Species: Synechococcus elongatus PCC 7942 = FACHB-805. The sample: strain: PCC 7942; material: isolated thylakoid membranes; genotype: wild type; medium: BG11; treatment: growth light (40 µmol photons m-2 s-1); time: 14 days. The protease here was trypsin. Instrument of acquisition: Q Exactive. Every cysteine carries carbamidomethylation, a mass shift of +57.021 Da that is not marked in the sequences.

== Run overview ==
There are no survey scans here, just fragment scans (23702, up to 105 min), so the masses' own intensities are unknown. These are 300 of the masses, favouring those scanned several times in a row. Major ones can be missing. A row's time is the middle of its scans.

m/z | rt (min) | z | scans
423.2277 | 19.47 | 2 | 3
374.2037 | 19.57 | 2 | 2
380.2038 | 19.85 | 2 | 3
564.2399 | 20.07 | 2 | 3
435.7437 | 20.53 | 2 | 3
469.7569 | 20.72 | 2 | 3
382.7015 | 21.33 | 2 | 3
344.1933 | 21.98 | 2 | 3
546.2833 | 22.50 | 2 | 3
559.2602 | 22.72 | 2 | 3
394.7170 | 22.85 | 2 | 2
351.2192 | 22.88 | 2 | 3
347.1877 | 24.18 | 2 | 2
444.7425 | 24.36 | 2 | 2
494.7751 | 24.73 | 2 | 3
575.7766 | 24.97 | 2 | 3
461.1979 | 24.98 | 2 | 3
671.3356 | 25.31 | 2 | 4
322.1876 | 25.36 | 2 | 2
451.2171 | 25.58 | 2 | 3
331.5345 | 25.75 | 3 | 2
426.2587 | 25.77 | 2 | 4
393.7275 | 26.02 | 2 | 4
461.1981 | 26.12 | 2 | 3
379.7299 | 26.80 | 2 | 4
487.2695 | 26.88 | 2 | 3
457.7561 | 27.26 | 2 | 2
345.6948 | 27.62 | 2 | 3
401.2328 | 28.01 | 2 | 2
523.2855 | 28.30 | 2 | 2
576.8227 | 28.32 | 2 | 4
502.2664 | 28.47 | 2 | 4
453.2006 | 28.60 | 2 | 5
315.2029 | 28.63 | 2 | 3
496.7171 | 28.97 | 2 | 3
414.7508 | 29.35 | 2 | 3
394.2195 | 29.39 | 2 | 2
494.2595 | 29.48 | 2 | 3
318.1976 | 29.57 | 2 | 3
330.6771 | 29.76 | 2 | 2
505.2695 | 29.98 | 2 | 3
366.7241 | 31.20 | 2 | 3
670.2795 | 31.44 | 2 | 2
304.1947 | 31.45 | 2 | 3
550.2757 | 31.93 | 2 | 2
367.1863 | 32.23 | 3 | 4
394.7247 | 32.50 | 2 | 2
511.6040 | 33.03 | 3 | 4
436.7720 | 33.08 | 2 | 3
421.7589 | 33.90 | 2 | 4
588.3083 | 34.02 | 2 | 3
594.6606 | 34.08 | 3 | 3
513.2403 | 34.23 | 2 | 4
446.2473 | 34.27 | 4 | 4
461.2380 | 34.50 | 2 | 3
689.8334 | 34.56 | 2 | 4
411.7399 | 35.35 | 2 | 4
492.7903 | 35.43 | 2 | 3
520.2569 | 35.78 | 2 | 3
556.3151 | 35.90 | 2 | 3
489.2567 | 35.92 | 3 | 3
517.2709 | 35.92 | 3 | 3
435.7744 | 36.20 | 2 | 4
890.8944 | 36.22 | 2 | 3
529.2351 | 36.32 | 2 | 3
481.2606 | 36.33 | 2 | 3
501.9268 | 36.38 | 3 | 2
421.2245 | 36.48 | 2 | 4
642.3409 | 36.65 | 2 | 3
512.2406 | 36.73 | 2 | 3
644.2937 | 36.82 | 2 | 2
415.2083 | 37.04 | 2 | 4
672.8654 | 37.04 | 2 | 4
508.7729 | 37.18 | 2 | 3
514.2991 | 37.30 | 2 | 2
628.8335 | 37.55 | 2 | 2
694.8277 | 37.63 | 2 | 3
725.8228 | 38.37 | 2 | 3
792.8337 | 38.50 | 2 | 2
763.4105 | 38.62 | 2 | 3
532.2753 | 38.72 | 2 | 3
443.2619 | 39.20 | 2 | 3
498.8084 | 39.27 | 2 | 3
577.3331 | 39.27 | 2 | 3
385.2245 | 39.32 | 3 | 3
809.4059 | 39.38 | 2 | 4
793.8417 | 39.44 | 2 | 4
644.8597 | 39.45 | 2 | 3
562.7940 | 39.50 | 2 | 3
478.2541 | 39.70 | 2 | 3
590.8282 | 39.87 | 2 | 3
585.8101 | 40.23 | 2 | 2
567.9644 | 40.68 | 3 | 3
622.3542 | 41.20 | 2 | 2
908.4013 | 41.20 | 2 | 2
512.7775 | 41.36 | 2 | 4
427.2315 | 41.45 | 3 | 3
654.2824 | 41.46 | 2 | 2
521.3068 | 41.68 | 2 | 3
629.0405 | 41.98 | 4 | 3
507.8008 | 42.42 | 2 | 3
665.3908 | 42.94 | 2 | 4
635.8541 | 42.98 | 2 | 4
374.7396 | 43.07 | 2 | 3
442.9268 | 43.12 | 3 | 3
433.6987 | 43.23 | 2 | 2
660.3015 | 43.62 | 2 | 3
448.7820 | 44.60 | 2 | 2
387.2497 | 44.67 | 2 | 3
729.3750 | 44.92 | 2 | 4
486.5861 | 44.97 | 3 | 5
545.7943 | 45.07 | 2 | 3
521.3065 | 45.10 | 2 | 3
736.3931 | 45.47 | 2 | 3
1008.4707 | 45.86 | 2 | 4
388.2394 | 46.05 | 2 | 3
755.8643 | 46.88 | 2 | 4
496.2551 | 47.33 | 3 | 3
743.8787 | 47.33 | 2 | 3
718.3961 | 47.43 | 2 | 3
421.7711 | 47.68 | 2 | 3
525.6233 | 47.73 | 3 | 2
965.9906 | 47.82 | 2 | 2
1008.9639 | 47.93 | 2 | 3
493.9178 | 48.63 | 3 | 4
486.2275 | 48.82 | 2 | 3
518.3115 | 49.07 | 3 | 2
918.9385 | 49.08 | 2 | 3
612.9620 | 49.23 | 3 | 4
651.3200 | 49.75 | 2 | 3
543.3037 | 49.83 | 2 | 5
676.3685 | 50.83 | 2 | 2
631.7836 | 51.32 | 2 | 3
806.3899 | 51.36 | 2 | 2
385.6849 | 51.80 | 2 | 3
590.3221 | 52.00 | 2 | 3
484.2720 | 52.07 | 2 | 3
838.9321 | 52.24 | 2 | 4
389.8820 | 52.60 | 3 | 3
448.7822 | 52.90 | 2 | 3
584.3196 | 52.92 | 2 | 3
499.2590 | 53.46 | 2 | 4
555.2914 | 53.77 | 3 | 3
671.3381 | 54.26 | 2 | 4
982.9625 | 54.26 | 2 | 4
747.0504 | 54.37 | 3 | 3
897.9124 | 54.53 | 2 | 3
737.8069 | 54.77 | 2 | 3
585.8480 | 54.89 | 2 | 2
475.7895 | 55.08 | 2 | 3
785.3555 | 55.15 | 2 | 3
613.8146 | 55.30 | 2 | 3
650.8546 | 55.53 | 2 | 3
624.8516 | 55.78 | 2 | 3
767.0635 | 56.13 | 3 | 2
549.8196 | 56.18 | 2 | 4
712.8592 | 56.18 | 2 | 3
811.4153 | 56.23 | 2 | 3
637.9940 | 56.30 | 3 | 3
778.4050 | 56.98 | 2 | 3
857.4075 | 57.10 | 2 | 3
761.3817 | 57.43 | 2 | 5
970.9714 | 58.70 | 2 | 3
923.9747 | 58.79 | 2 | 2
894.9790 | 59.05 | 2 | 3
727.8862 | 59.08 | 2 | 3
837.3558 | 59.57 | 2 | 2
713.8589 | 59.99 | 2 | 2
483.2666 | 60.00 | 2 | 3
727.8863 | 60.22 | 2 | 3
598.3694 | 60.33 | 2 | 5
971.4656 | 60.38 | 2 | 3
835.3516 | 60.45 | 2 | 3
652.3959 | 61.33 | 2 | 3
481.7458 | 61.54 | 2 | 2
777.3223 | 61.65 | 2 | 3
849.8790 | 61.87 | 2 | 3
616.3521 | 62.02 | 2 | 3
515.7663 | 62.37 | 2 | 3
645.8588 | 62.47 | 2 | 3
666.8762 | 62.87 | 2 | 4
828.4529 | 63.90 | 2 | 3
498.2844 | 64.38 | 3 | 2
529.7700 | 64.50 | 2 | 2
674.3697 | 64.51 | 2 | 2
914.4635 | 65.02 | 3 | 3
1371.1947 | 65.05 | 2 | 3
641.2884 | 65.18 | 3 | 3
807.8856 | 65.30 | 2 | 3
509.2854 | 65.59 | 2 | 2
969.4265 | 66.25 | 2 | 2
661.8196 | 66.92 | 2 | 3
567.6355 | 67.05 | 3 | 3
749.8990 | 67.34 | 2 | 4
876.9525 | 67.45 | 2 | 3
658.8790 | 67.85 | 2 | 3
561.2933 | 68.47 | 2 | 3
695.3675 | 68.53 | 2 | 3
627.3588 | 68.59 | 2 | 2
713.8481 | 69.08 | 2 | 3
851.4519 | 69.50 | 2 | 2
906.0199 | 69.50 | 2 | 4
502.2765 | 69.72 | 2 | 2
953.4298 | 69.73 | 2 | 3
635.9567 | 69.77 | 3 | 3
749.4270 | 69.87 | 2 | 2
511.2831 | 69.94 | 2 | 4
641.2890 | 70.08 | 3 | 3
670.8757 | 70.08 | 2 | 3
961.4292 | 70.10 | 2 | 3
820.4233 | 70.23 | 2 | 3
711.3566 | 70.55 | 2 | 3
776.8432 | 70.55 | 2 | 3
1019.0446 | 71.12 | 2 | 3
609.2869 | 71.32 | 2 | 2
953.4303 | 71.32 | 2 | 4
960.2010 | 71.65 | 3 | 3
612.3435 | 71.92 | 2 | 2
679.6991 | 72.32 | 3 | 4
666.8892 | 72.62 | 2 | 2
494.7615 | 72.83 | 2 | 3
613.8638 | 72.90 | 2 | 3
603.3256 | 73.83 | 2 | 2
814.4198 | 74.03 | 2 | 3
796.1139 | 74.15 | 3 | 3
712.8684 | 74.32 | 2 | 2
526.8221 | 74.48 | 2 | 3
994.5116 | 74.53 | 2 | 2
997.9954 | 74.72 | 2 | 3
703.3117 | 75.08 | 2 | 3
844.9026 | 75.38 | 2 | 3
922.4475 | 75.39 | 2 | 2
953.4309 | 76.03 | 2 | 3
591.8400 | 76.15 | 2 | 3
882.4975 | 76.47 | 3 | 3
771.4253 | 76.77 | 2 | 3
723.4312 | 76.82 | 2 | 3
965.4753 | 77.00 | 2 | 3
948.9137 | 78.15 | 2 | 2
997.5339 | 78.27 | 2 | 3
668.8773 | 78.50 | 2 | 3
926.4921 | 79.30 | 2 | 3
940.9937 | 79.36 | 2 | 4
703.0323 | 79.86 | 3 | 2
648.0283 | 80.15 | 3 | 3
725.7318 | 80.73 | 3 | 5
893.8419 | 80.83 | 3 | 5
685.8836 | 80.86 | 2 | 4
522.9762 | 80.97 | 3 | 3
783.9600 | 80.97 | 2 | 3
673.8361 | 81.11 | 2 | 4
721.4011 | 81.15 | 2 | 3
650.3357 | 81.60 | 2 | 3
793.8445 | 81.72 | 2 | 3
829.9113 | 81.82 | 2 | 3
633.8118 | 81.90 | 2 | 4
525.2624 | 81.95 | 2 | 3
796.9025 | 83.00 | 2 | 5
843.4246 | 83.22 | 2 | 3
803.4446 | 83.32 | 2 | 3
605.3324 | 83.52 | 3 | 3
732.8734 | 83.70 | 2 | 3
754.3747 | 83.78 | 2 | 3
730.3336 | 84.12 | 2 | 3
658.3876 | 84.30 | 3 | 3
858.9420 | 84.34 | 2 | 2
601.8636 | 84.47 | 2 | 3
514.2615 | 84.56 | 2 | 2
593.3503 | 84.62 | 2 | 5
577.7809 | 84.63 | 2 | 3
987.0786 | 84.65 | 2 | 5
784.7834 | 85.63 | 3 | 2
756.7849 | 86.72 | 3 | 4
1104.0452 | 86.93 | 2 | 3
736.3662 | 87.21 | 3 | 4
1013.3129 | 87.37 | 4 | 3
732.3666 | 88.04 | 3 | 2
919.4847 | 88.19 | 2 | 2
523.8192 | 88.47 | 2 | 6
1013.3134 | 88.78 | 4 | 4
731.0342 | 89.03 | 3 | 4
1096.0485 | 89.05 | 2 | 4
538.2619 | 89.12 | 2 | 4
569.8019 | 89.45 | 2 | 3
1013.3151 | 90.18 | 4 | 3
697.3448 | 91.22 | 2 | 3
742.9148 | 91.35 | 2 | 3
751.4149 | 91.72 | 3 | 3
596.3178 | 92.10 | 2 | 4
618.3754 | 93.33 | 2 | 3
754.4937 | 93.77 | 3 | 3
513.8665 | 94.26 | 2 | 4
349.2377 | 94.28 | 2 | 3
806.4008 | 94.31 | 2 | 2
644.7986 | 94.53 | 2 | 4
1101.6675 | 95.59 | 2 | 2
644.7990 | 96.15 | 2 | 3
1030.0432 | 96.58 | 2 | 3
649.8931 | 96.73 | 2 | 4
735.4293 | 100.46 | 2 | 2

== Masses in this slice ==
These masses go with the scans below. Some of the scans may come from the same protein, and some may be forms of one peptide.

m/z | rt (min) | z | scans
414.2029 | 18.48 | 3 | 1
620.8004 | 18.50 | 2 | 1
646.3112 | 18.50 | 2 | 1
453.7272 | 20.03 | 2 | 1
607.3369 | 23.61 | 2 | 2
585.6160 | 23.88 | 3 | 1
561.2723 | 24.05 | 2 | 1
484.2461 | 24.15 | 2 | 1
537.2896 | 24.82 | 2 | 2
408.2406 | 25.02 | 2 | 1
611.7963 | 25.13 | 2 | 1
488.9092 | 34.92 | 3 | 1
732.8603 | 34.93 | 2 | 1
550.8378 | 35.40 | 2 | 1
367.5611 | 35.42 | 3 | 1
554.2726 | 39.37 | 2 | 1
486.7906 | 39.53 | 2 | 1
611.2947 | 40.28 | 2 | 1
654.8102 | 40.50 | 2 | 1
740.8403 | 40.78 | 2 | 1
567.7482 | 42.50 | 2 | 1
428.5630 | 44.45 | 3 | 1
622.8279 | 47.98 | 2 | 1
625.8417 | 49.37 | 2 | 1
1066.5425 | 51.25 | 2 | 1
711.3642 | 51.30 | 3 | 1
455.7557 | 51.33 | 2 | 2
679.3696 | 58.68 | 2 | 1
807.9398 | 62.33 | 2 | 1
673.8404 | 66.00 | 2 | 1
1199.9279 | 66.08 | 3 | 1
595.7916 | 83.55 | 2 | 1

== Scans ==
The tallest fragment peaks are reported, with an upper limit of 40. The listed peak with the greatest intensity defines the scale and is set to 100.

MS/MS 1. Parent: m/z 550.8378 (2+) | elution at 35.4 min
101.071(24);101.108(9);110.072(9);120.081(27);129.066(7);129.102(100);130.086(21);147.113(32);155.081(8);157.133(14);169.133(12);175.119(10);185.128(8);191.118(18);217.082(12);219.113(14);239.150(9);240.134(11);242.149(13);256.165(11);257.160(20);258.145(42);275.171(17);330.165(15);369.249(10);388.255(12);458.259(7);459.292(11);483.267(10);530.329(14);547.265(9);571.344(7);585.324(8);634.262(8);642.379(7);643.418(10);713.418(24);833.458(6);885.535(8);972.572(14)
Candidates, best first:
#1 KSELIAAIQK (near certain, 99%)
From: Rho termination factor-like N-terminal domain-containing protein (Synpcc7942_0971, Q31PL8)
What each peak is: 147.113 y1 | 275.171 y2 | 388.255 y3 | 459.292 y4 | 530.329 y5 | 643.418 y6 | 885.535 y8 | 972.572 y9 | 458.259 b4 | 571.344 b5 | 642.379 b6 | 713.418 b7 | 129.102 y1-H2O | 130.086 y1-NH3 | 257.160 y2-H2O | 258.145 y2-NH3 | 101.108 a1 | 157.133 IA-CO internal | 185.128 IA internal | 217.082 SE internal | 242.149 IQ internal | 256.165 IAA internal | 330.165 SEL internal | 369.249 LIAA internal | 101.071 imm(Q)

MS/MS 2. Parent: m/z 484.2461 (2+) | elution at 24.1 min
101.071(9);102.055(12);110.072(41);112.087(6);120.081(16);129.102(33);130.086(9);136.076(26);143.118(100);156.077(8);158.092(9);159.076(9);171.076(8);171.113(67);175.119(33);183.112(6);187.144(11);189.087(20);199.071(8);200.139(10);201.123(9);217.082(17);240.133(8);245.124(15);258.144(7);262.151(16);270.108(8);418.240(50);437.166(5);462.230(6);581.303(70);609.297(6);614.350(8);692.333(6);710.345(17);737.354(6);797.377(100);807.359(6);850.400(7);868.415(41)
Candidates, best first:
#1 VASEYGVSR (near certain, 99%)
From: Rho termination factor-like N-terminal domain-containing protein (Synpcc7942_0971, Q31PL8)
What each peak is: 175.119 y1 | 262.151 y2 | 418.240 y4 | 581.303 y5 | 710.345 y6 | 797.377 y7 | 868.415 y8 | 171.113 b2 | 258.144 b3 | 158.092 y1-NH3 | 245.124 y2-NH3 | 692.333 y6-H2O | 850.400 y8-H2O | 240.133 b3-H2O | 143.118 a2 | 159.076 AS internal | 189.087 SE-CO internal | 199.071 SE-H2O internal | 217.082 SE internal | 437.166 SEYG internal | 102.055 imm(E) | 112.087 imm(R-NH3) | 136.076 imm(Y)

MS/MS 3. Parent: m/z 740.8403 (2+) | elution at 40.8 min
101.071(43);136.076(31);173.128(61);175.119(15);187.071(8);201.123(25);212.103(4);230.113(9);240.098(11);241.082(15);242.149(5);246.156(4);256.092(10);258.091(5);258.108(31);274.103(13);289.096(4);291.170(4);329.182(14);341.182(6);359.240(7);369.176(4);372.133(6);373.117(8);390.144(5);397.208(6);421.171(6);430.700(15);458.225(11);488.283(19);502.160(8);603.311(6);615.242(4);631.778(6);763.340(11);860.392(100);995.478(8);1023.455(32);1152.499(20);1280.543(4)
Candidates, best first:
#1 SLQEYPCDELAR (near certain, 99%)
From: Rho termination factor-like N-terminal domain-containing protein (Synpcc7942_0971, Q31PL8)
What each peak is: 175.119 y1 | 246.156 y2 | 359.240 y3 | 488.283 y4 | 603.311 y5 | 763.340 y6 | 860.392 y7 | 430.700 y7++ | 1023.455 y8 | 1152.499 y9 | 201.123 b2 | 329.182 b3 | 458.225 b4 | 631.778 y10-H2O++ | 173.128 a2 | 230.113 QE-CO internal | 240.098 QE-H2O internal | 242.149 LQ internal | 258.091 PC internal | 258.108 QE internal | 373.117 PCD internal | 421.171 QEY internal | 502.160 PCDE internal | 615.242 PCDEL internal | 101.071 imm(Q) | 136.076 imm(Y)

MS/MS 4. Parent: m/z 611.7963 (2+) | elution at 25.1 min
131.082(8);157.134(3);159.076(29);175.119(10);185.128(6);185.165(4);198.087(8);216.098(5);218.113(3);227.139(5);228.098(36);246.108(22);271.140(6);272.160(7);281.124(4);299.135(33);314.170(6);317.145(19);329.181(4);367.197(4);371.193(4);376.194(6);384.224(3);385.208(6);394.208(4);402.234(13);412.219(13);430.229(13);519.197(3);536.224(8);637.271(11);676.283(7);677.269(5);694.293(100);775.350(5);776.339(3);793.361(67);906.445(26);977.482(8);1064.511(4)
Candidates, best first:
#1 TGSALVGTCGGSR (near certain, 99%)
From: Phycobilisome rod linker polypeptide (Synpcc7942_1049, Q31PE0)
What each peak is: 175.119 y1 | 376.194 y4 | 536.224 y5 | 637.271 y6 | 694.293 y7 | 793.361 y8 | 906.445 y9 | 977.482 y10 | 1064.511 y11 | 159.076 b2 | 246.108 b3 | 317.145 b4 | 430.229 b5 | 519.197 y5-NH3 | 676.283 y7-H2O | 677.269 y7-NH3 | 775.350 y8-H2O | 776.339 y8-NH3 | 228.098 b3-H2O | 299.135 b4-H2O | 412.219 b5-H2O | 131.082 a2 | 218.113 a3 | 402.234 a5 | 157.134 AL-CO internal | 185.128 AL internal | 198.087 GSA-H2O internal | 216.098 GSA internal | 272.160 SAL internal | 329.181 GSAL internal

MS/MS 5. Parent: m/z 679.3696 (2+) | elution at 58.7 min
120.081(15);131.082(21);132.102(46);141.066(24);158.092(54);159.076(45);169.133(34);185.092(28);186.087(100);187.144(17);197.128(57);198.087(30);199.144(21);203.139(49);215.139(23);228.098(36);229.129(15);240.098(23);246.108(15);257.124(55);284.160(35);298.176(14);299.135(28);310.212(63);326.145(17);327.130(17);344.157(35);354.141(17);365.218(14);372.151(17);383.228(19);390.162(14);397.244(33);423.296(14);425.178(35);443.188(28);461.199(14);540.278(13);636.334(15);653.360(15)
Candidates, best first:
#1 NAASPVLIGSTGSAL (near certain, 99%)
From: Phycobilisome rod linker polypeptide (Synpcc7942_1049, Q31PE0)
What each peak is: 132.102 y1 | 203.139 y2 | 186.087 b2 | 257.124 b3 | 344.157 b4 | 540.278 b6 | 653.360 b7 | 240.098 b3-NH3 | 326.145 b4-H2O | 327.130 b4-NH3 | 636.334 b7-NH3 | 158.092 a2 | 229.129 a3 | 228.098 GST-H2O internal | 246.108 GST internal | 284.160 SPV internal | 310.212 PVL internal | 397.244 SPVL internal | 423.296 PVLI internal

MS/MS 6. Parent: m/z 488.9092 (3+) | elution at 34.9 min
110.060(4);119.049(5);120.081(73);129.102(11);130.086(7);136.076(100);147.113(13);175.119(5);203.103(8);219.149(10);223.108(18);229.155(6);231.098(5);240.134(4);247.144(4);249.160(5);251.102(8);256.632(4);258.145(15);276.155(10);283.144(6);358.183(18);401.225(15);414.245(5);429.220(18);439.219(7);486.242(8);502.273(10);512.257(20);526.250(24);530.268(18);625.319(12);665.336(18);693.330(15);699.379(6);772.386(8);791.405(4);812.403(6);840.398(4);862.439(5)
Candidates, best first:
#1 RSNATYFVSYEK (near certain, 99%)
From: Phycobilisome rod linker polypeptide (Synpcc7942_1049, Q31PE0)
What each peak is: 147.113 y1 | 276.155 y2 | 439.219 y3 | 526.250 y4 | 625.319 y5 | 772.386 y6 | 358.183 b3 | 429.220 b4 | 530.268 b5 | 693.330 b6 | 840.398 b7 | 129.102 y1-H2O | 130.086 y1-NH3 | 258.145 y2-H2O | 512.257 b5-H2O | 256.632 b5-H2O++ | 401.225 a4 | 502.273 a5 | 665.336 a6 | 812.403 a7 | 219.149 FV-CO internal | 223.108 SY-CO internal | 247.144 FV internal | 251.102 SY internal | 120.081 imm(F) | 136.076 imm(Y)

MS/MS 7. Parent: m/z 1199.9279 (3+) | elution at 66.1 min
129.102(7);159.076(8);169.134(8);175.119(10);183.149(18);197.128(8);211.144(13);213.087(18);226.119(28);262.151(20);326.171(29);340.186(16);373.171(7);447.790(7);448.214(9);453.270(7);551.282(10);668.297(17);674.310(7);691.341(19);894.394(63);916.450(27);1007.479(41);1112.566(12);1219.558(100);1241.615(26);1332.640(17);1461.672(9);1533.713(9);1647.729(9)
Candidates, best first:
#1 KYDVGQPQPVEPIELTGVDAELPDLPEGYGESR (very likely, 90%)
From: Rho termination factor-like N-terminal domain-containing protein (Synpcc7942_0971, Q31PL8)
What each peak is: 175.119 y1 | 262.151 y2 | 448.214 y4 | 668.297 y6 | 894.394 y8 | 1007.479 y9 | 1219.558 y11 | 1332.640 y12 | 1461.672 y13 | 691.341 b6 | 916.450 b8 | 1112.566 b10 | 1241.615 b11 | 674.310 b6-NH3 | 159.076 TG internal | 169.134 PV-CO internal | 183.149 PI-CO internal | 197.128 PV internal | 211.144 PI internal | 213.087 PD internal | 226.119 QP internal | 326.171 PVE internal | 340.186 EPI internal | 373.171 TGVD internal | 453.270 PIEL internal | 551.282 PQPVE internal

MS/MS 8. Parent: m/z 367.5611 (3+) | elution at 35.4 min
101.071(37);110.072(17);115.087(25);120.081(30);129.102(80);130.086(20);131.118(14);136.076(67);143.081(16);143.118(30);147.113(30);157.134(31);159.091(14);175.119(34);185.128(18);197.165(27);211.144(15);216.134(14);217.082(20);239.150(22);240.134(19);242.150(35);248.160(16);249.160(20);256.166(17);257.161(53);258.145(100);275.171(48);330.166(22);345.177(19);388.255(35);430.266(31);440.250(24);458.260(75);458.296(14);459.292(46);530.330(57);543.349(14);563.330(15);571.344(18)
The same neutral mass as scan 1, at another charge and at about the same time. The peaks in common include that scan's b4, b5, y1, y2, y3, y4 and y5.
Candidates, best first:
#1 KSELIAAIQK (near certain, 99%)
From: Rho termination factor-like N-terminal domain-containing protein (Synpcc7942_0971, Q31PL8)
What each peak is: 147.113 y1 | 275.171 y2 | 388.255 y3 | 459.292 y4 | 530.330 y5 | 216.134 b2 | 345.177 b3 | 458.260 b4 | 571.344 b5 | 129.102 y1-H2O | 130.086 y1-NH3 | 257.161 y2-H2O | 258.145 y2-NH3 | 440.250 b4-H2O | 430.266 a4 | 543.349 a5 | 256.166 IAA internal | 330.166 SEL internal | 101.071 imm(Q)

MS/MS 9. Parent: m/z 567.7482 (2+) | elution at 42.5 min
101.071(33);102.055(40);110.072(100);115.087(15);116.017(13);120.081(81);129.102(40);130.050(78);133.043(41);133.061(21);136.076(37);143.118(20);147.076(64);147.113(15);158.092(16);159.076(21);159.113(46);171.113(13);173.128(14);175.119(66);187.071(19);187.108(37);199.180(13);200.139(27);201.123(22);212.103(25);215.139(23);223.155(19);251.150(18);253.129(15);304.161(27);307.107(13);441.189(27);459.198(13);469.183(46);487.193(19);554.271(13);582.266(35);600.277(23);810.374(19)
Candidates, best first:
#1 EGYHLLDCQ (near certain, 99%)
From: Ferric uptake regulation protein (fur, Q55244)
What each peak is: 147.076 y1 | 307.107 y2 | 187.071 b2 | 487.193 b4 | 600.277 b5 | 130.050 y1-NH3 | 469.183 b4-H2O | 582.266 b5-H2O | 810.374 b7-H2O | 102.055 a1 | 159.076 a2 | 459.198 a4 | 223.155 HL-CO internal | 251.150 HL internal | 101.071 imm(Q) | 110.072 imm(H) | 133.043 imm(C(cam)) | 136.076 imm(Y)

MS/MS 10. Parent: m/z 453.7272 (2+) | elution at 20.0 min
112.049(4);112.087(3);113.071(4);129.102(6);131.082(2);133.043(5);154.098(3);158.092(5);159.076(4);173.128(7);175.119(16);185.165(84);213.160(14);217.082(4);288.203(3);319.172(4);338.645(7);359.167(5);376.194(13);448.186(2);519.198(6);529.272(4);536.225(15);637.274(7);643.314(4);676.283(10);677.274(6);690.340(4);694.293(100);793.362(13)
Against scan 4, this peptide measures about 316.14 Da lighter. The peaks in common include that scan's y1, y4, y5, y6, y7 and y8.
Candidates, best first:
#1 LVGTCGGSR (near certain, 99%)
From: Phycobilisome rod linker polypeptide (Synpcc7942_1049, Q31PE0)
What each peak is: 175.119 y1 | 319.172 y3 | 376.194 y4 | 536.225 y5 | 637.274 y6 | 694.293 y7 | 793.362 y8 | 213.160 b2 | 158.092 y1-NH3 | 359.167 y4-NH3 | 519.198 y5-NH3 | 676.283 y7-H2O | 338.645 y7-H2O++ | 185.165 a2 | 131.082 GT-CO internal | 159.076 GT internal | 112.087 imm(R-NH3) | 133.043 imm(C(cam))

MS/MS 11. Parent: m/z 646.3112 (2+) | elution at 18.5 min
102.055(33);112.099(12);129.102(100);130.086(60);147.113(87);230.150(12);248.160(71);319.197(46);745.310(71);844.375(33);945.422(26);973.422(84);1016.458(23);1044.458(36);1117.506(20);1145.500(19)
Candidates, best first:
#1 SDRQEEVEATK (near certain, 99%)
From: Rho termination factor-like N-terminal domain-containing protein (Synpcc7942_0971, Q31PL8)
What each peak is: 147.113 y1 | 248.160 y2 | 319.197 y3 | 745.310 b6 | 844.375 b7 | 973.422 b8 | 1044.458 b9 | 1145.500 b10 | 129.102 y1-H2O | 130.086 y1-NH3 | 230.150 y2-H2O | 945.422 a8 | 1016.458 a9 | 1117.506 a10 | 102.055 imm(E)

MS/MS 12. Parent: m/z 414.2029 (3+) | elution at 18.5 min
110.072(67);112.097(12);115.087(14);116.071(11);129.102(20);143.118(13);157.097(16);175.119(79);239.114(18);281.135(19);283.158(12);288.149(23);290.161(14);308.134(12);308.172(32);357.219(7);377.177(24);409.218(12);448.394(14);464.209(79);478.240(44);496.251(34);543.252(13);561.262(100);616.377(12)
Candidates, best first:
#1 AVHTSPSPSSDR (near certain, 99%)
From: Rho termination factor-like N-terminal domain-containing protein (Synpcc7942_0971, Q31PL8)
What each peak is: 175.119 y1 | 377.177 y3 | 464.209 y4 | 561.262 y5 | 281.135 y5++ | 308.172 b3 | 409.218 b4 | 496.251 b5 | 543.252 y5-H2O | 290.161 b3-H2O | 478.240 b5-H2O | 288.149 b6-H2O++ | 143.118 a2 | 239.114 HT internal | 110.072 imm(H)

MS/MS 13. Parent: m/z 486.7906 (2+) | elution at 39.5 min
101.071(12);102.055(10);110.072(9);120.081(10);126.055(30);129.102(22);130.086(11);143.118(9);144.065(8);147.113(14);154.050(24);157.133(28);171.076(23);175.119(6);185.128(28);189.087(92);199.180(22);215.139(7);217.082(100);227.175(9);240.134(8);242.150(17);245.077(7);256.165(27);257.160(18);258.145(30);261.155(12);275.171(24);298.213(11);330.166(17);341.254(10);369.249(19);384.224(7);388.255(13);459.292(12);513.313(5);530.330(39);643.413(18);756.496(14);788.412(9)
Relative to scan 1, this peptide measures about 128.09 Da lighter. Recurring here: scan 1's y1, y2, y3, y4, y5 and y6. Moved by the same mass: that scan's b4 to 330.166 (b3 here).
Candidates, best first:
#1 SELIAAIQK (near certain, 99%)
From: Rho termination factor-like N-terminal domain-containing protein (Synpcc7942_0971, Q31PL8)
What each peak is: 147.113 y1 | 275.171 y2 | 388.255 y3 | 459.292 y4 | 530.330 y5 | 643.413 y6 | 756.496 y7 | 217.082 b2 | 330.166 b3 | 129.102 y1-H2O | 130.086 y1-NH3 | 257.160 y2-H2O | 258.145 y2-NH3 | 189.087 a2 | 157.133 IA-CO internal | 185.128 IA internal | 199.180 LI-CO internal | 227.175 LI internal | 242.150 IQ internal | 256.165 IAA internal | 298.213 LIA internal | 369.249 LIAA internal | 384.224 AAIQ internal | 101.071 imm(Q) | 102.055 imm(E)

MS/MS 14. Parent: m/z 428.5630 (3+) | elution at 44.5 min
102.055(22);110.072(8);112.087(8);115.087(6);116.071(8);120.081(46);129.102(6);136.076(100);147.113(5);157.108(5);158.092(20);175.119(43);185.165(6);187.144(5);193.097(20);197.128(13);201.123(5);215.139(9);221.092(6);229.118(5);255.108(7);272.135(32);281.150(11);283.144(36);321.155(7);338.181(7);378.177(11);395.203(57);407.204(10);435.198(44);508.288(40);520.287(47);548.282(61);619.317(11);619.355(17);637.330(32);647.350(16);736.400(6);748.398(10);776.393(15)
Candidates, best first:
#1 RDYLVEIGYR (near certain, 99%)
From: Rho termination factor-like N-terminal domain-containing protein (Synpcc7942_0971, Q31PL8)
What each peak is: 175.119 y1 | 338.181 y2 | 395.203 y3 | 508.288 y4 | 637.330 y5 | 736.400 y6 | 272.135 b2 | 435.198 b3 | 548.282 b4 | 647.350 b5 | 776.393 b6 | 157.108 y1-H2O | 158.092 y1-NH3 | 321.155 y2-NH3 | 378.177 y3-NH3 | 619.317 y5-H2O | 255.108 b2-NH3 | 407.204 a3 | 520.287 a4 | 619.355 a5 | 748.398 a6 | 193.097 GY-CO internal | 201.123 VE-CO internal | 221.092 GY internal | 229.118 VE internal | 102.055 imm(E) | 112.087 imm(R-NH3) | 136.076 imm(Y)

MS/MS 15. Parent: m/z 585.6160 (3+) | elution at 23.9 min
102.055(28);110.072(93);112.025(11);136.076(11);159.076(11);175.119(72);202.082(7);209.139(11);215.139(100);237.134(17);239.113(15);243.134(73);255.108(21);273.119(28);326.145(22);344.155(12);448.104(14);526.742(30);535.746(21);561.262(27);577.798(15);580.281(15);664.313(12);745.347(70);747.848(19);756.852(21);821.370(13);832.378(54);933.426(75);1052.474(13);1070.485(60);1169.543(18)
Candidates, best first:
#1 IEANSAVHTSPSPSSDR (near certain, 99%)
From: Rho termination factor-like N-terminal domain-containing protein (Synpcc7942_0971, Q31PL8)
What each peak is: 175.119 y1 | 561.262 y5 | 745.347 y7 | 832.378 y8 | 933.426 y9 | 1070.485 y10 | 535.746 y10++ | 1169.543 y11 | 664.313 y13++ | 756.852 y15++ | 821.370 y16++ | 243.134 b2 | 273.119 y2-NH3 | 1052.474 y10-H2O | 526.742 y10-H2O++ | 747.848 y15-H2O++ | 215.139 a2 | 159.076 SA internal | 202.082 NS internal | 209.139 VH-CO internal | 237.134 VH internal | 239.113 HT internal | 326.145 HTS internal | 344.155 ANSA internal | 102.055 imm(E) | 110.072 imm(H)

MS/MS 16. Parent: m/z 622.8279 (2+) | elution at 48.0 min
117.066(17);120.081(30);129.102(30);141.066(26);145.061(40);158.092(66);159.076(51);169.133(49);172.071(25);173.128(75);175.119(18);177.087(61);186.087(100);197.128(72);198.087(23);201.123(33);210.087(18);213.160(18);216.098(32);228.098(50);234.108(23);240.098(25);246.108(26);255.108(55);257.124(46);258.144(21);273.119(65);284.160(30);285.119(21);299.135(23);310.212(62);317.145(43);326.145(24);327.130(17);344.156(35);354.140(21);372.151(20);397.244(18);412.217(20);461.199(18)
Against scan 5, the neutral mass is about 113.08 Da lighter. The peaks in common include that scan's b2, b3 and b4.
Candidates, best first:
#1 NAASPVLIGSTGSA (very likely, 90%)
From: Phycobilisome rod linker polypeptide (Synpcc7942_1049, Q31PE0)
What each peak is: 177.087 y2 | 234.108 y3 | 186.087 b2 | 257.124 b3 | 344.156 b4 | 159.076 y2-H2O | 216.098 y3-H2O | 317.145 y4-H2O | 461.199 y6-H2O | 240.098 b3-NH3 | 326.145 b4-H2O | 327.130 b4-NH3 | 158.092 a2 | 228.098 GST-H2O internal | 246.108 GST internal | 258.144 IGS internal | 284.160 SPV internal | 310.212 PVL internal | 397.244 SPVL internal

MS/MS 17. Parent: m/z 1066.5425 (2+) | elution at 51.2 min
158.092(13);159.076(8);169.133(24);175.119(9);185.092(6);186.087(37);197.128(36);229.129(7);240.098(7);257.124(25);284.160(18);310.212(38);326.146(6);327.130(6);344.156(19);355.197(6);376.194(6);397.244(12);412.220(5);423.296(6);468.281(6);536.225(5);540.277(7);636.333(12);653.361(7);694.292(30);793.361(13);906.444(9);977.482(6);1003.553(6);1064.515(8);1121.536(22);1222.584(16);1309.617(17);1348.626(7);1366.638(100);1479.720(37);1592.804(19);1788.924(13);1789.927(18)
Relative to scan 5, the neutral mass is about 774.35 Da heavier. The peaks in common include scan 5's b2, b3, b4, b6 and b7. Shifted by that mass: that scan's y1 to 906.444 (y9 here), y2 to 977.482 (y10 here).
Candidates, best first:
#1 NAASPVLIGSTGSALVGTCGGSR (near certain, 99%)
From: Phycobilisome rod linker polypeptide (Synpcc7942_1049, Q31PE0)
What each peak is: 175.119 y1 | 376.194 y4 | 536.225 y5 | 694.292 y7 | 793.361 y8 | 906.444 y9 | 977.482 y10 | 1064.515 y11 | 1121.536 y12 | 1222.584 y13 | 1309.617 y14 | 1366.638 y15 | 1479.720 y16 | 1592.804 y17 | 1788.924 y19 | 186.087 b2 | 257.124 b3 | 344.156 b4 | 540.277 b6 | 653.361 b7 | 1348.626 y15-H2O | 240.098 b3-NH3 | 326.146 b4-H2O | 327.130 b4-NH3 | 636.333 b7-NH3 | 158.092 a2 | 229.129 a3 | 159.076 AS internal | 169.133 PV-CO internal | 185.092 SP internal | 197.128 PV internal | 284.160 SPV internal | 310.212 PVL internal | 355.197 ASPV internal | 397.244 SPVL internal | 423.296 PVLI internal | 1789.927 y19 M+1

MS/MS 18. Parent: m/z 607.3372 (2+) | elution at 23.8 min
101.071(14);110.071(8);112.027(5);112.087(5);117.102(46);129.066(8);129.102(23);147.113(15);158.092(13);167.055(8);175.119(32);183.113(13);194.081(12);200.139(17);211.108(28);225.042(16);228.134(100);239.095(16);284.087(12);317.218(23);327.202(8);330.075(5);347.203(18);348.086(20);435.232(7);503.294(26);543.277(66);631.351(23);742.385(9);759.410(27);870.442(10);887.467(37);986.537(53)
Candidates, best first:
#1 VQVQQQGVTAR (near certain, 99%)
From: Phycobilisome rod linker polypeptide (Synpcc7942_1049, Q31PE0)
What each peak is: 175.119 y1 | 347.203 y3 | 503.294 y5 | 631.351 y6 | 759.410 y7 | 887.467 y8 | 986.537 y9 | 228.134 b2 | 327.202 b3 | 158.092 y1-NH3 | 742.385 y7-NH3 | 870.442 y8-NH3 | 435.232 y8-H2O++ | 211.108 b2-NH3 | 200.139 a2 | 101.071 imm(Q) | 112.087 imm(R-NH3)

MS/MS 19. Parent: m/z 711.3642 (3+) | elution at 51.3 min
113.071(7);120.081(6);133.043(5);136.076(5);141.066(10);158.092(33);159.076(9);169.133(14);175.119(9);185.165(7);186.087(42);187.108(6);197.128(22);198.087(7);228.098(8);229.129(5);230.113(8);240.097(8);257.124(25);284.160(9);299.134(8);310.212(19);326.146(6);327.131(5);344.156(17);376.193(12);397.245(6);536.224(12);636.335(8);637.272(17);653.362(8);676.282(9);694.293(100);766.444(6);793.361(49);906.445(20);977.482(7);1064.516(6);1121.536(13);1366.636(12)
Same neutral mass as scan 17, in a different charge state and at about the same time. Recurring here: scan 17's y5, y7, y8, y9, y10, y11, y12 and y15.
Candidates, best first:
#1 NAASPVLIGSTGSALVGTCGGSR (near certain, 99%)
From: Phycobilisome rod linker polypeptide (Synpcc7942_1049, Q31PE0)
What each peak is: 175.119 y1 | 376.193 y4 | 536.224 y5 | 637.272 y6 | 694.293 y7 | 793.361 y8 | 906.445 y9 | 977.482 y10 | 1064.516 y11 | 1121.536 y12 | 1366.636 y15 | 186.087 b2 | 257.124 b3 | 344.156 b4 | 653.362 b7 | 766.444 b8 | 676.282 y7-H2O | 240.097 b3-NH3 | 326.146 b4-H2O | 327.131 b4-NH3 | 636.335 b7-NH3 | 158.092 a2 | 229.129 a3 | 141.066 AS-H2O internal | 159.076 AS internal | 169.133 PV-CO internal | 197.128 PV internal | 230.113 AAS internal | 284.160 SPV internal | 310.212 PVL internal | 397.245 SPVL internal | 133.043 imm(C(cam))

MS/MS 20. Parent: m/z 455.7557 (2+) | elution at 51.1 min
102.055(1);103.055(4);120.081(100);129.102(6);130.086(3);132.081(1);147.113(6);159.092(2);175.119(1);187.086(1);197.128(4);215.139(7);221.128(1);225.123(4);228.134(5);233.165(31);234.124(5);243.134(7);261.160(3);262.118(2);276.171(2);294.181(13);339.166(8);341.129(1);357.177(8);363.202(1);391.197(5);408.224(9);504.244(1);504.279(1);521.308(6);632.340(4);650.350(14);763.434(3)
Candidates, best first:
#1 FIELNFK (near certain, 99%)
From: Phycobilisome rod linker polypeptide (Synpcc7942_1049, Q31PE0)
What each peak is: 147.113 y1 | 294.181 y2 | 408.224 y3 | 521.308 y4 | 650.350 y5 | 763.434 y6 | 261.160 b2 | 129.102 y1-H2O | 130.086 y1-NH3 | 276.171 y2-H2O | 391.197 y3-NH3 | 504.279 y4-NH3 | 632.340 y5-H2O | 233.165 a2 | 215.139 IE-CO internal | 225.123 IE-H2O internal | 228.134 LN internal | 234.124 NF-CO internal | 243.134 IE internal | 262.118 NF internal | 339.166 ELN-H2O internal | 357.177 ELN internal | 504.244 ELNF internal | 102.055 imm(E) | 120.081 imm(F)

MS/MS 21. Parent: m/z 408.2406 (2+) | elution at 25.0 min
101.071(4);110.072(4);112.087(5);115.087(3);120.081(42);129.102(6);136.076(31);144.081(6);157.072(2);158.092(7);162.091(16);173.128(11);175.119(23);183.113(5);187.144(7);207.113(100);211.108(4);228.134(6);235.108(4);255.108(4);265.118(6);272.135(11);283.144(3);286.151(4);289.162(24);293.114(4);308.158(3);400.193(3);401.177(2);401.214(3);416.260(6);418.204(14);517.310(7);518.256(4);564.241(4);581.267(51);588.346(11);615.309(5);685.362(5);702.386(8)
Candidates, best first:
#1 LNATLQR (near certain, 99%)
From: Phycobilisome rod linker polypeptide (Synpcc7942_1049, Q31PE0)
What each peak is: 175.119 y1 | 416.260 y3 | 517.310 y4 | 588.346 y5 | 702.386 y6 | 228.134 b2 | 158.092 y1-NH3 | 286.151 y2-NH3 | 685.362 y6-NH3 | 211.108 b2-NH3 | 101.071 imm(Q) | 112.087 imm(R-NH3)

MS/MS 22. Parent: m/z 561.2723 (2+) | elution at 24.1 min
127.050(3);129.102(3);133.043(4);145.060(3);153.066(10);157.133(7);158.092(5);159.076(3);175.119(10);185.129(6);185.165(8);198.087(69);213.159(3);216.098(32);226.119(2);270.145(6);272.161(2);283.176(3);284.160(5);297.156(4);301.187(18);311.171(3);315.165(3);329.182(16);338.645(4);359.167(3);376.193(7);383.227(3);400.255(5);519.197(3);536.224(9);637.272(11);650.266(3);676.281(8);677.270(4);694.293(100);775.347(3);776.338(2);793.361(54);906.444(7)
Relative to scan 4, this peptide measures about 101.05 Da lighter. Shared peaks include that scan's y1, y4, y5, y6, y7, y8 and y9. Shifted by that mass: that scan's b3 to 145.060 (b2 here), b4 to 216.098 (b3 here), b5 to 329.182 (b4 here).
Candidates, best first:
#1 GSALVGTCGGSR (near certain, 99%)
From: Phycobilisome rod linker polypeptide (Synpcc7942_1049, Q31PE0)
What each peak is: 175.119 y1 | 376.193 y4 | 536.224 y5 | 637.272 y6 | 694.293 y7 | 793.361 y8 | 906.444 y9 | 145.060 b2 | 216.098 b3 | 329.182 b4 | 158.092 y1-NH3 | 359.167 y4-NH3 | 519.197 y5-NH3 | 676.281 y7-H2O | 677.270 y7-NH3 | 338.645 y7-H2O++ | 775.347 y8-H2O | 776.338 y8-NH3 | 127.050 b2-H2O | 198.087 b3-H2O | 311.171 b4-H2O | 301.187 a4 | 157.133 AL-CO internal | 159.076 SA internal | 185.129 AL internal | 185.165 LV-CO internal | 213.159 LV internal | 272.161 SAL internal | 133.043 imm(C(cam))

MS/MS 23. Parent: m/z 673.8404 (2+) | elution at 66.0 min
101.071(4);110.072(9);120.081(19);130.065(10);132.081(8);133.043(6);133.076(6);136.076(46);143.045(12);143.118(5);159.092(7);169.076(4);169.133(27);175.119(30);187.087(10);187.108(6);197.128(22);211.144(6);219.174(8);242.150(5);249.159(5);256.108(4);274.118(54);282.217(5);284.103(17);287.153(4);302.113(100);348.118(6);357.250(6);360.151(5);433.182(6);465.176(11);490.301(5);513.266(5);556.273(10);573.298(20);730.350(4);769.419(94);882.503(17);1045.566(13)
Candidates, best first:
#1 DWYLPVPVSDR (very likely, 90%)
From: Rho termination factor-like N-terminal domain-containing protein (Synpcc7942_0971, Q31PL8)
What each peak is: 175.119 y1 | 573.298 y5 | 287.153 y5++ | 769.419 y7 | 882.503 y8 | 1045.566 y9 | 302.113 b2 | 465.176 b3 | 360.151 y3-NH3 | 556.273 y5-NH3 | 284.103 b2-H2O | 274.118 a2 | 169.133 PV-CO internal | 187.108 VS internal | 197.128 PV internal | 211.144 LP internal | 136.076 imm(Y) | 159.092 imm(W)

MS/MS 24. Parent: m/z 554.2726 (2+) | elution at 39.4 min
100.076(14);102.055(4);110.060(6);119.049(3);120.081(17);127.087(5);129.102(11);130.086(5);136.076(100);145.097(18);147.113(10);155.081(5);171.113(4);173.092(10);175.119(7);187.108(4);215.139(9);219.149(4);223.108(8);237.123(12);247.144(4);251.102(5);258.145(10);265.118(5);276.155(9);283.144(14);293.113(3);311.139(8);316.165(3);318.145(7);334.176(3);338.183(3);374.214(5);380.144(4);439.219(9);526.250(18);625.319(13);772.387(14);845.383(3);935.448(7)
Against scan 6, the neutral mass is about 357.18 Da lighter. The peaks in common include that scan's y1, y2, y3, y4, y5 and y6. Moved by the same mass: that scan's b5 to 173.092 (b2 here).
Candidates, best first:
#1 ATYFVSYEK (near certain, 99%)
From: Phycobilisome rod linker polypeptide (Synpcc7942_1049, Q31PE0)
What each peak is: 147.113 y1 | 276.155 y2 | 439.219 y3 | 526.250 y4 | 625.319 y5 | 772.387 y6 | 935.448 y7 | 173.092 b2 | 129.102 y1-H2O | 130.086 y1-NH3 | 258.145 y2-H2O | 155.081 b2-H2O | 318.145 b3-H2O | 145.097 a2 | 187.108 VS internal | 219.149 FV-CO internal | 223.108 SY-CO internal | 237.123 TY-CO internal | 247.144 FV internal | 251.102 SY internal | 265.118 TY internal | 283.144 YF-CO internal | 293.113 YE internal | 311.139 YF internal | 316.165 FVS-H2O internal | 334.176 FVS internal | 380.144 SYE internal | 102.055 imm(E) | 120.081 imm(F) | 136.076 imm(Y)

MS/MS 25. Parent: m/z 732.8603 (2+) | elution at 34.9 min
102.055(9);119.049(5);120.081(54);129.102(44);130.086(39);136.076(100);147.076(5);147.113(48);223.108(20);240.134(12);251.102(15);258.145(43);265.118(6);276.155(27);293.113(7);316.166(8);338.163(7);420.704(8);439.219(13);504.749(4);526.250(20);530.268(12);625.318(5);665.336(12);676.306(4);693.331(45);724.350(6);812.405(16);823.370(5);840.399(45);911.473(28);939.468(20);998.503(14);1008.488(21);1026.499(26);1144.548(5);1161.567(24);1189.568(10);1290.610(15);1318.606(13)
Same neutral mass as scan 6, at another charge and at about the same time. Recurring here: that scan's b5, b6, b7, y1, y2, y3, y4 and y5.
Candidates, best first:
#1 RSNATYFVSYEK (near certain, 99%)
From: Phycobilisome rod linker polypeptide (Synpcc7942_1049, Q31PE0)
What each peak is: 147.113 y1 | 276.155 y2 | 439.219 y3 | 526.250 y4 | 625.318 y5 | 530.268 b5 | 693.331 b6 | 840.399 b7 | 420.704 b7++ | 939.468 b8 | 1026.499 b9 | 1189.568 b10 | 1318.606 b11 | 129.102 y1-H2O | 130.086 y1-NH3 | 258.145 y2-H2O | 1290.610 y11-H2O | 676.306 b6-NH3 | 338.163 b6-H2O++ | 823.370 b7-NH3 | 1008.488 b9-H2O | 504.749 b9-H2O++ | 665.336 a6 | 812.405 a7 | 911.473 a8 | 998.503 a9 | 1161.567 a10 | 724.350 prec-NH3++ | 223.108 SY-CO internal | 251.102 SY internal | 265.118 TY internal | 293.113 YE internal | 102.055 imm(E) | 120.081 imm(F) | 136.076 imm(Y)

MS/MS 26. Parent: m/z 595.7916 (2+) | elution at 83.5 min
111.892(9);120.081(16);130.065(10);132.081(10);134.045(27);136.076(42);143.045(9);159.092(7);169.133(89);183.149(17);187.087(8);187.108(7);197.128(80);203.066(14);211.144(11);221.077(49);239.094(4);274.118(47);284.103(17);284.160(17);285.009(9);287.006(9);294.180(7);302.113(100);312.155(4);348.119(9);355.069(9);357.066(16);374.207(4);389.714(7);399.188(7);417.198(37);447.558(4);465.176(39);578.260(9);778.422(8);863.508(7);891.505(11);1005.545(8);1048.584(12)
Relative to scan 23, the neutral mass is about 156.10 Da lighter. Shared peaks include that scan's b2 and b3. Moved by the same mass: that scan's y5 to 417.198 (y4 here).
Candidates, best first:
#1 DWYLPVPVSD (near certain, 99%)
From: Rho termination factor-like N-terminal domain-containing protein (Synpcc7942_0971, Q31PL8)
What each peak is: 134.045 y1 | 221.077 y2 | 417.198 y4 | 302.113 b2 | 465.176 b3 | 578.260 b4 | 203.066 y2-H2O | 399.188 y4-H2O | 284.103 b2-H2O | 274.118 a2 | 169.133 PV-CO internal | 183.149 LP-CO internal | 187.108 VS internal | 197.128 PV internal | 211.144 LP internal | 284.160 PVS internal | 294.180 PVP internal | 374.207 YLP internal | 136.076 imm(Y) | 159.092 imm(W)

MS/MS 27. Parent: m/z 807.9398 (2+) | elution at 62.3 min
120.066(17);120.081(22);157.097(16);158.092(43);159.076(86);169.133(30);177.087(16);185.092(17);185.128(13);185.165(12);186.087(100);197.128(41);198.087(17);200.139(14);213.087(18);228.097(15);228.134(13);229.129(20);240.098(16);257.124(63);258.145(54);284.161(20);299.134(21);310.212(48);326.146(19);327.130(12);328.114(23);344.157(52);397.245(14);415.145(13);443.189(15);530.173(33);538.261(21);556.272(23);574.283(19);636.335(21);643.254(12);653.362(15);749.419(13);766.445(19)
Relative to scan 5, this peptide measures about 257.14 Da heavier. Recurring here: that scan's b2, b3, b4 and b7.
Candidates, best first:
#1 NAASPVLIGSTGSALVGT (very likely, 90%)
From: Phycobilisome rod linker polypeptide (Synpcc7942_1049, Q31PE0)
What each peak is: 120.066 y1 | 177.087 y2 | 186.087 b2 | 257.124 b3 | 344.157 b4 | 653.362 b7 | 766.445 b8 | 159.076 y2-H2O | 258.145 y3-H2O | 240.098 b3-NH3 | 326.146 b4-H2O | 327.130 b4-NH3 | 636.335 b7-NH3 | 749.419 b8-NH3 | 158.092 a2 | 229.129 a3 | 157.097 VG internal | 169.133 PV-CO internal | 185.092 SP internal | 185.128 AL internal | 197.128 PV internal | 284.161 SPV internal | 310.212 PVL internal | 397.245 SPVL internal

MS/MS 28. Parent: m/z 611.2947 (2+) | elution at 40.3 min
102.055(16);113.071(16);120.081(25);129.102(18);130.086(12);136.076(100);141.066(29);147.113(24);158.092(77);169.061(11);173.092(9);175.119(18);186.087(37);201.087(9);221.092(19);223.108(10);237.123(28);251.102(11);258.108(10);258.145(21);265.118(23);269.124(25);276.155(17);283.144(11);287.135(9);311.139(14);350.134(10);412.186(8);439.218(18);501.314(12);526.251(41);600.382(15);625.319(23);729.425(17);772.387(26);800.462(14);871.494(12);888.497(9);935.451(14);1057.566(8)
Against scan 24, the neutral mass is about 114.04 Da heavier. The peaks in common include that scan's y1, y2, y3, y4, y5, y6 and y7. Moved by the same mass: that scan's b2 to 287.135 (b3 here).
Candidates, best first:
#1 NATYFVSYEK (near certain, 99%)
From: Phycobilisome rod linker polypeptide (Synpcc7942_1049, Q31PE0)
What each peak is: 147.113 y1 | 276.155 y2 | 439.218 y3 | 526.251 y4 | 625.319 y5 | 772.387 y6 | 935.451 y7 | 186.087 b2 | 287.135 b3 | 129.102 y1-H2O | 130.086 y1-NH3 | 258.145 y2-H2O | 169.061 b2-NH3 | 269.124 b3-H2O | 158.092 a2 | 173.092 AT internal | 223.108 SY-CO internal | 237.123 TY-CO internal | 251.102 SY internal | 265.118 TY internal | 283.144 YF-CO internal | 311.139 YF internal | 412.186 TYF internal | 102.055 imm(E) | 120.081 imm(F) | 136.076 imm(Y)

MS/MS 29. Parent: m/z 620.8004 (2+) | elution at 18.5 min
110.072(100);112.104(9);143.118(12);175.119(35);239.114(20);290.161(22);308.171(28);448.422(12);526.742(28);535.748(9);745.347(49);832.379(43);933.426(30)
Relative to scan 15, this peptide measures about 514.24 Da lighter. The peaks in common include scan 15's y1, y7, y8, y9 and y10++.
Candidates, best first:
#1 AVHTSPSPSSDR (very likely, 90%)
From: Rho termination factor-like N-terminal domain-containing protein (Synpcc7942_0971, Q31PL8)
What each peak is: 175.119 y1 | 745.347 y7 | 832.379 y8 | 933.426 y9 | 535.748 y10++ | 308.171 b3 | 526.742 y10-H2O++ | 290.161 b3-H2O | 143.118 a2 | 239.114 HT internal | 110.072 imm(H)

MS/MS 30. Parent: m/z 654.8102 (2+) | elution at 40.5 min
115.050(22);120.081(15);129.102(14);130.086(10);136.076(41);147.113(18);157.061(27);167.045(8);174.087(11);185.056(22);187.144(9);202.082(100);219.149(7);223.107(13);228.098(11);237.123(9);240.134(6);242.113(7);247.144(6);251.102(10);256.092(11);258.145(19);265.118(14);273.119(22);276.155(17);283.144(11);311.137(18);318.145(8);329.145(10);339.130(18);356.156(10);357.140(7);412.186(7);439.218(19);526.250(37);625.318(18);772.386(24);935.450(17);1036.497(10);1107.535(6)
Against scan 28, the neutral mass is about 87.03 Da heavier. Recurring here: scan 28's y1, y2, y3, y4, y5, y6 and y7. Moved by the same mass: that scan's b2 to 273.119 (b3 here).
Candidates, best first:
#1 SNATYFVSYEK (near certain, 99%)
From: Phycobilisome rod linker polypeptide (Synpcc7942_1049, Q31PE0)
What each peak is: 147.113 y1 | 276.155 y2 | 439.218 y3 | 526.250 y4 | 625.318 y5 | 772.386 y6 | 935.450 y7 | 1036.497 y8 | 1107.535 y9 | 202.082 b2 | 273.119 b3 | 129.102 y1-H2O | 130.086 y1-NH3 | 258.145 y2-H2O | 185.056 b2-NH3 | 256.092 b3-NH3 | 356.156 b4-H2O | 357.140 b4-NH3 | 174.087 a2 | 219.149 FV-CO internal | 223.107 SY-CO internal | 237.123 TY-CO internal | 247.144 FV internal | 251.102 SY internal | 265.118 TY internal | 283.144 YF-CO internal | 311.137 YF internal | 412.186 TYF internal | 120.081 imm(F) | 136.076 imm(Y)

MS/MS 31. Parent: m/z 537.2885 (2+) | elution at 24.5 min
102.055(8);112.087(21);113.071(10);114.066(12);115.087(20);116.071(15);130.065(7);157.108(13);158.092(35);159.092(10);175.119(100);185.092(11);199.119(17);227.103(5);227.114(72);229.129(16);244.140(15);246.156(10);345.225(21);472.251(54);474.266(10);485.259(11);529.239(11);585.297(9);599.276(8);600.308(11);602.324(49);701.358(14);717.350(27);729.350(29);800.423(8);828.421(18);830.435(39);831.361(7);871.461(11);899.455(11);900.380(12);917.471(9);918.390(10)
Candidates, best first:
#1 SRLDQEVAR (near certain, 99%)
From: Phycobilisome rod linker polypeptide (Synpcc7942_1049, Q31PE0)
What each peak is: 175.119 y1 | 246.156 y2 | 345.225 y3 | 474.266 y4 | 602.324 y5 | 717.350 y6 | 830.435 y7 | 244.140 b2 | 472.251 b4 | 600.308 b5 | 729.350 b6 | 828.421 b7 | 899.455 b8 | 157.108 y1-H2O | 158.092 y1-NH3 | 229.129 y2-NH3 | 585.297 y5-NH3 | 485.259 y8-NH3++ | 227.114 b2-NH3 | 701.358 a6 | 800.423 a7 | 871.461 a8 | 102.055 imm(E) | 112.087 imm(R-NH3)

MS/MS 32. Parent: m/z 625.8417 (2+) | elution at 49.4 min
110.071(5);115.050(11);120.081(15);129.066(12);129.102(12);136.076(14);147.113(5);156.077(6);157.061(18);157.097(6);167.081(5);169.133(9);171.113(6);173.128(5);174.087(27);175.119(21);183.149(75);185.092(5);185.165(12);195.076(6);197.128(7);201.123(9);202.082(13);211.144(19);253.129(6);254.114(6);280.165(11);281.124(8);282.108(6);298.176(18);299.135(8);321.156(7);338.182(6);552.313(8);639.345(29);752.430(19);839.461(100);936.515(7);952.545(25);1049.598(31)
Candidates, best first:
#1 NSPISLSTIYR (near certain, 99%)
From: Ferric uptake regulation protein (fur, Q55244)
What each peak is: 175.119 y1 | 338.182 y2 | 552.313 y4 | 639.345 y5 | 752.430 y6 | 839.461 y7 | 952.545 y8 | 1049.598 y9 | 202.082 b2 | 299.135 b3 | 321.156 y2-NH3 | 281.124 b3-H2O | 282.108 b3-NH3 | 174.087 a2 | 157.097 SP-CO internal | 167.081 SP-H2O internal | 173.128 IS-CO internal | 183.149 PI-CO internal | 185.092 SP internal | 201.123 IS internal | 211.144 PI internal | 280.165 SPI-H2O internal | 298.176 SPI internal | 136.076 imm(Y)

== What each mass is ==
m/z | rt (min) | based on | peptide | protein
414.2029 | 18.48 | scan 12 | AVHTSPSPSSDR | Rho termination factor-like N-terminal domain-containing protein (Q31PL8)
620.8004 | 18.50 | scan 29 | AVHTSPSPSSDR | Rho termination factor-like N-terminal domain-containing protein (Q31PL8)
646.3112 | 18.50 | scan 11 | SDRQEEVEATK | Rho termination factor-like N-terminal domain-containing protein (Q31PL8)
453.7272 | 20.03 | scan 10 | LVGTCGGSR | Phycobilisome rod linker polypeptide (Q31PE0)
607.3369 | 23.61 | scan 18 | VQVQQQGVTAR | Phycobilisome rod linker polypeptide (Q31PE0)
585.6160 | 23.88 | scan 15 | IEANSAVHTSPSPSSDR | Rho termination factor-like N-terminal domain-containing protein (Q31PL8)
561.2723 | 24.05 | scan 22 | GSALVGTCGGSR | Phycobilisome rod linker polypeptide (Q31PE0)
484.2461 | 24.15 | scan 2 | VASEYGVSR | Rho termination factor-like N-terminal domain-containing protein (Q31PL8)
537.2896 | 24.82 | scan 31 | SRLDQEVAR | Phycobilisome rod linker polypeptide (Q31PE0)
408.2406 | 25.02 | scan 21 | LNATLQR | Phycobilisome rod linker polypeptide (Q31PE0)
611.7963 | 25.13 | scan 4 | TGSALVGTCGGSR | Phycobilisome rod linker polypeptide (Q31PE0)
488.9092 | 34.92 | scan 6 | RSNATYFVSYEK | Phycobilisome rod linker polypeptide (Q31PE0)
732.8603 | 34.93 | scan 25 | RSNATYFVSYEK | Phycobilisome rod linker polypeptide (Q31PE0)
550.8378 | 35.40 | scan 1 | KSELIAAIQK | Rho termination factor-like N-terminal domain-containing protein (Q31PL8)
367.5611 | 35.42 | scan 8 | KSELIAAIQK | Rho termination factor-like N-terminal domain-containing protein (Q31PL8)
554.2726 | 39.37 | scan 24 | ATYFVSYEK | Phycobilisome rod linker polypeptide (Q31PE0)
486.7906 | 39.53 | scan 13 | SELIAAIQK | Rho termination factor-like N-terminal domain-containing protein (Q31PL8)
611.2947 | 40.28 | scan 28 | NATYFVSYEK | Phycobilisome rod linker polypeptide (Q31PE0)
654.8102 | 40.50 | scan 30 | SNATYFVSYEK | Phycobilisome rod linker polypeptide (Q31PE0)
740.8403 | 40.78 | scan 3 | SLQEYPCDELAR | Rho termination factor-like N-terminal domain-containing protein (Q31PL8)
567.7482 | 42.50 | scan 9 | EGYHLLDCQ | fur
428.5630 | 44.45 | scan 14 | RDYLVEIGYR | Rho termination factor-like N-terminal domain-containing protein (Q31PL8)
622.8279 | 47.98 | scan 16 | NAASPVLIGSTGSA | Phycobilisome rod linker polypeptide (Q31PE0)
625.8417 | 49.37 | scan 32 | NSPISLSTIYR | fur
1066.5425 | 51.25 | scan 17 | NAASPVLIGSTGSALVGTCGGSR | Phycobilisome rod linker polypeptide (Q31PE0)
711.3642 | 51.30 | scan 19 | NAASPVLIGSTGSALVGTCGGSR | Phycobilisome rod linker polypeptide (Q31PE0)
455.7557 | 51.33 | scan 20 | FIELNFK | Phycobilisome rod linker polypeptide (Q31PE0)
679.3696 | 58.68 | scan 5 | NAASPVLIGSTGSAL | Phycobilisome rod linker polypeptide (Q31PE0)
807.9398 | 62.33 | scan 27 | NAASPVLIGSTGSALVGT | Phycobilisome rod linker polypeptide (Q31PE0)
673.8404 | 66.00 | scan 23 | DWYLPVPVSDR | Rho termination factor-like N-terminal domain-containing protein (Q31PL8)
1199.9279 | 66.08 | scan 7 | KYDVGQPQPVEPIELTGVDAELPDLPEGYGESR | Rho termination factor-like N-terminal domain-containing protein (Q31PL8)
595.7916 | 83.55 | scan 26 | DWYLPVPVSD | Rho termination factor-like N-terminal domain-containing protein (Q31PL8)

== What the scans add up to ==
- Scans 1, 2, 3, 7, 8, 11, 12, 13, 14, 15, 23, 26 and 29: 11 peptides of Rho termination factor-like N-terminal domain-containing protein (Synpcc7942_0971, Q31PL8). These scans cover residues 55-63, 69-135 and 187-218 of its 452 residues.
- Scans 4, 5, 6, 10, 16, 17, 18, 19, 20, 21, 22, 24, 25, 27, 28, 30 and 31: 15 peptides of Phycobilisome rod linker polypeptide (Synpcc7942_1049, Q31PE0). These scans cover residues 95-101, 187-218, 224-234 and 241-259 of its 273 residues.
- Scans 9 and 32: 2 peptides of Ferric uptake regulation protein (fur, Q55244). These scans cover residues 52-62 and 124-132 of its 147 residues.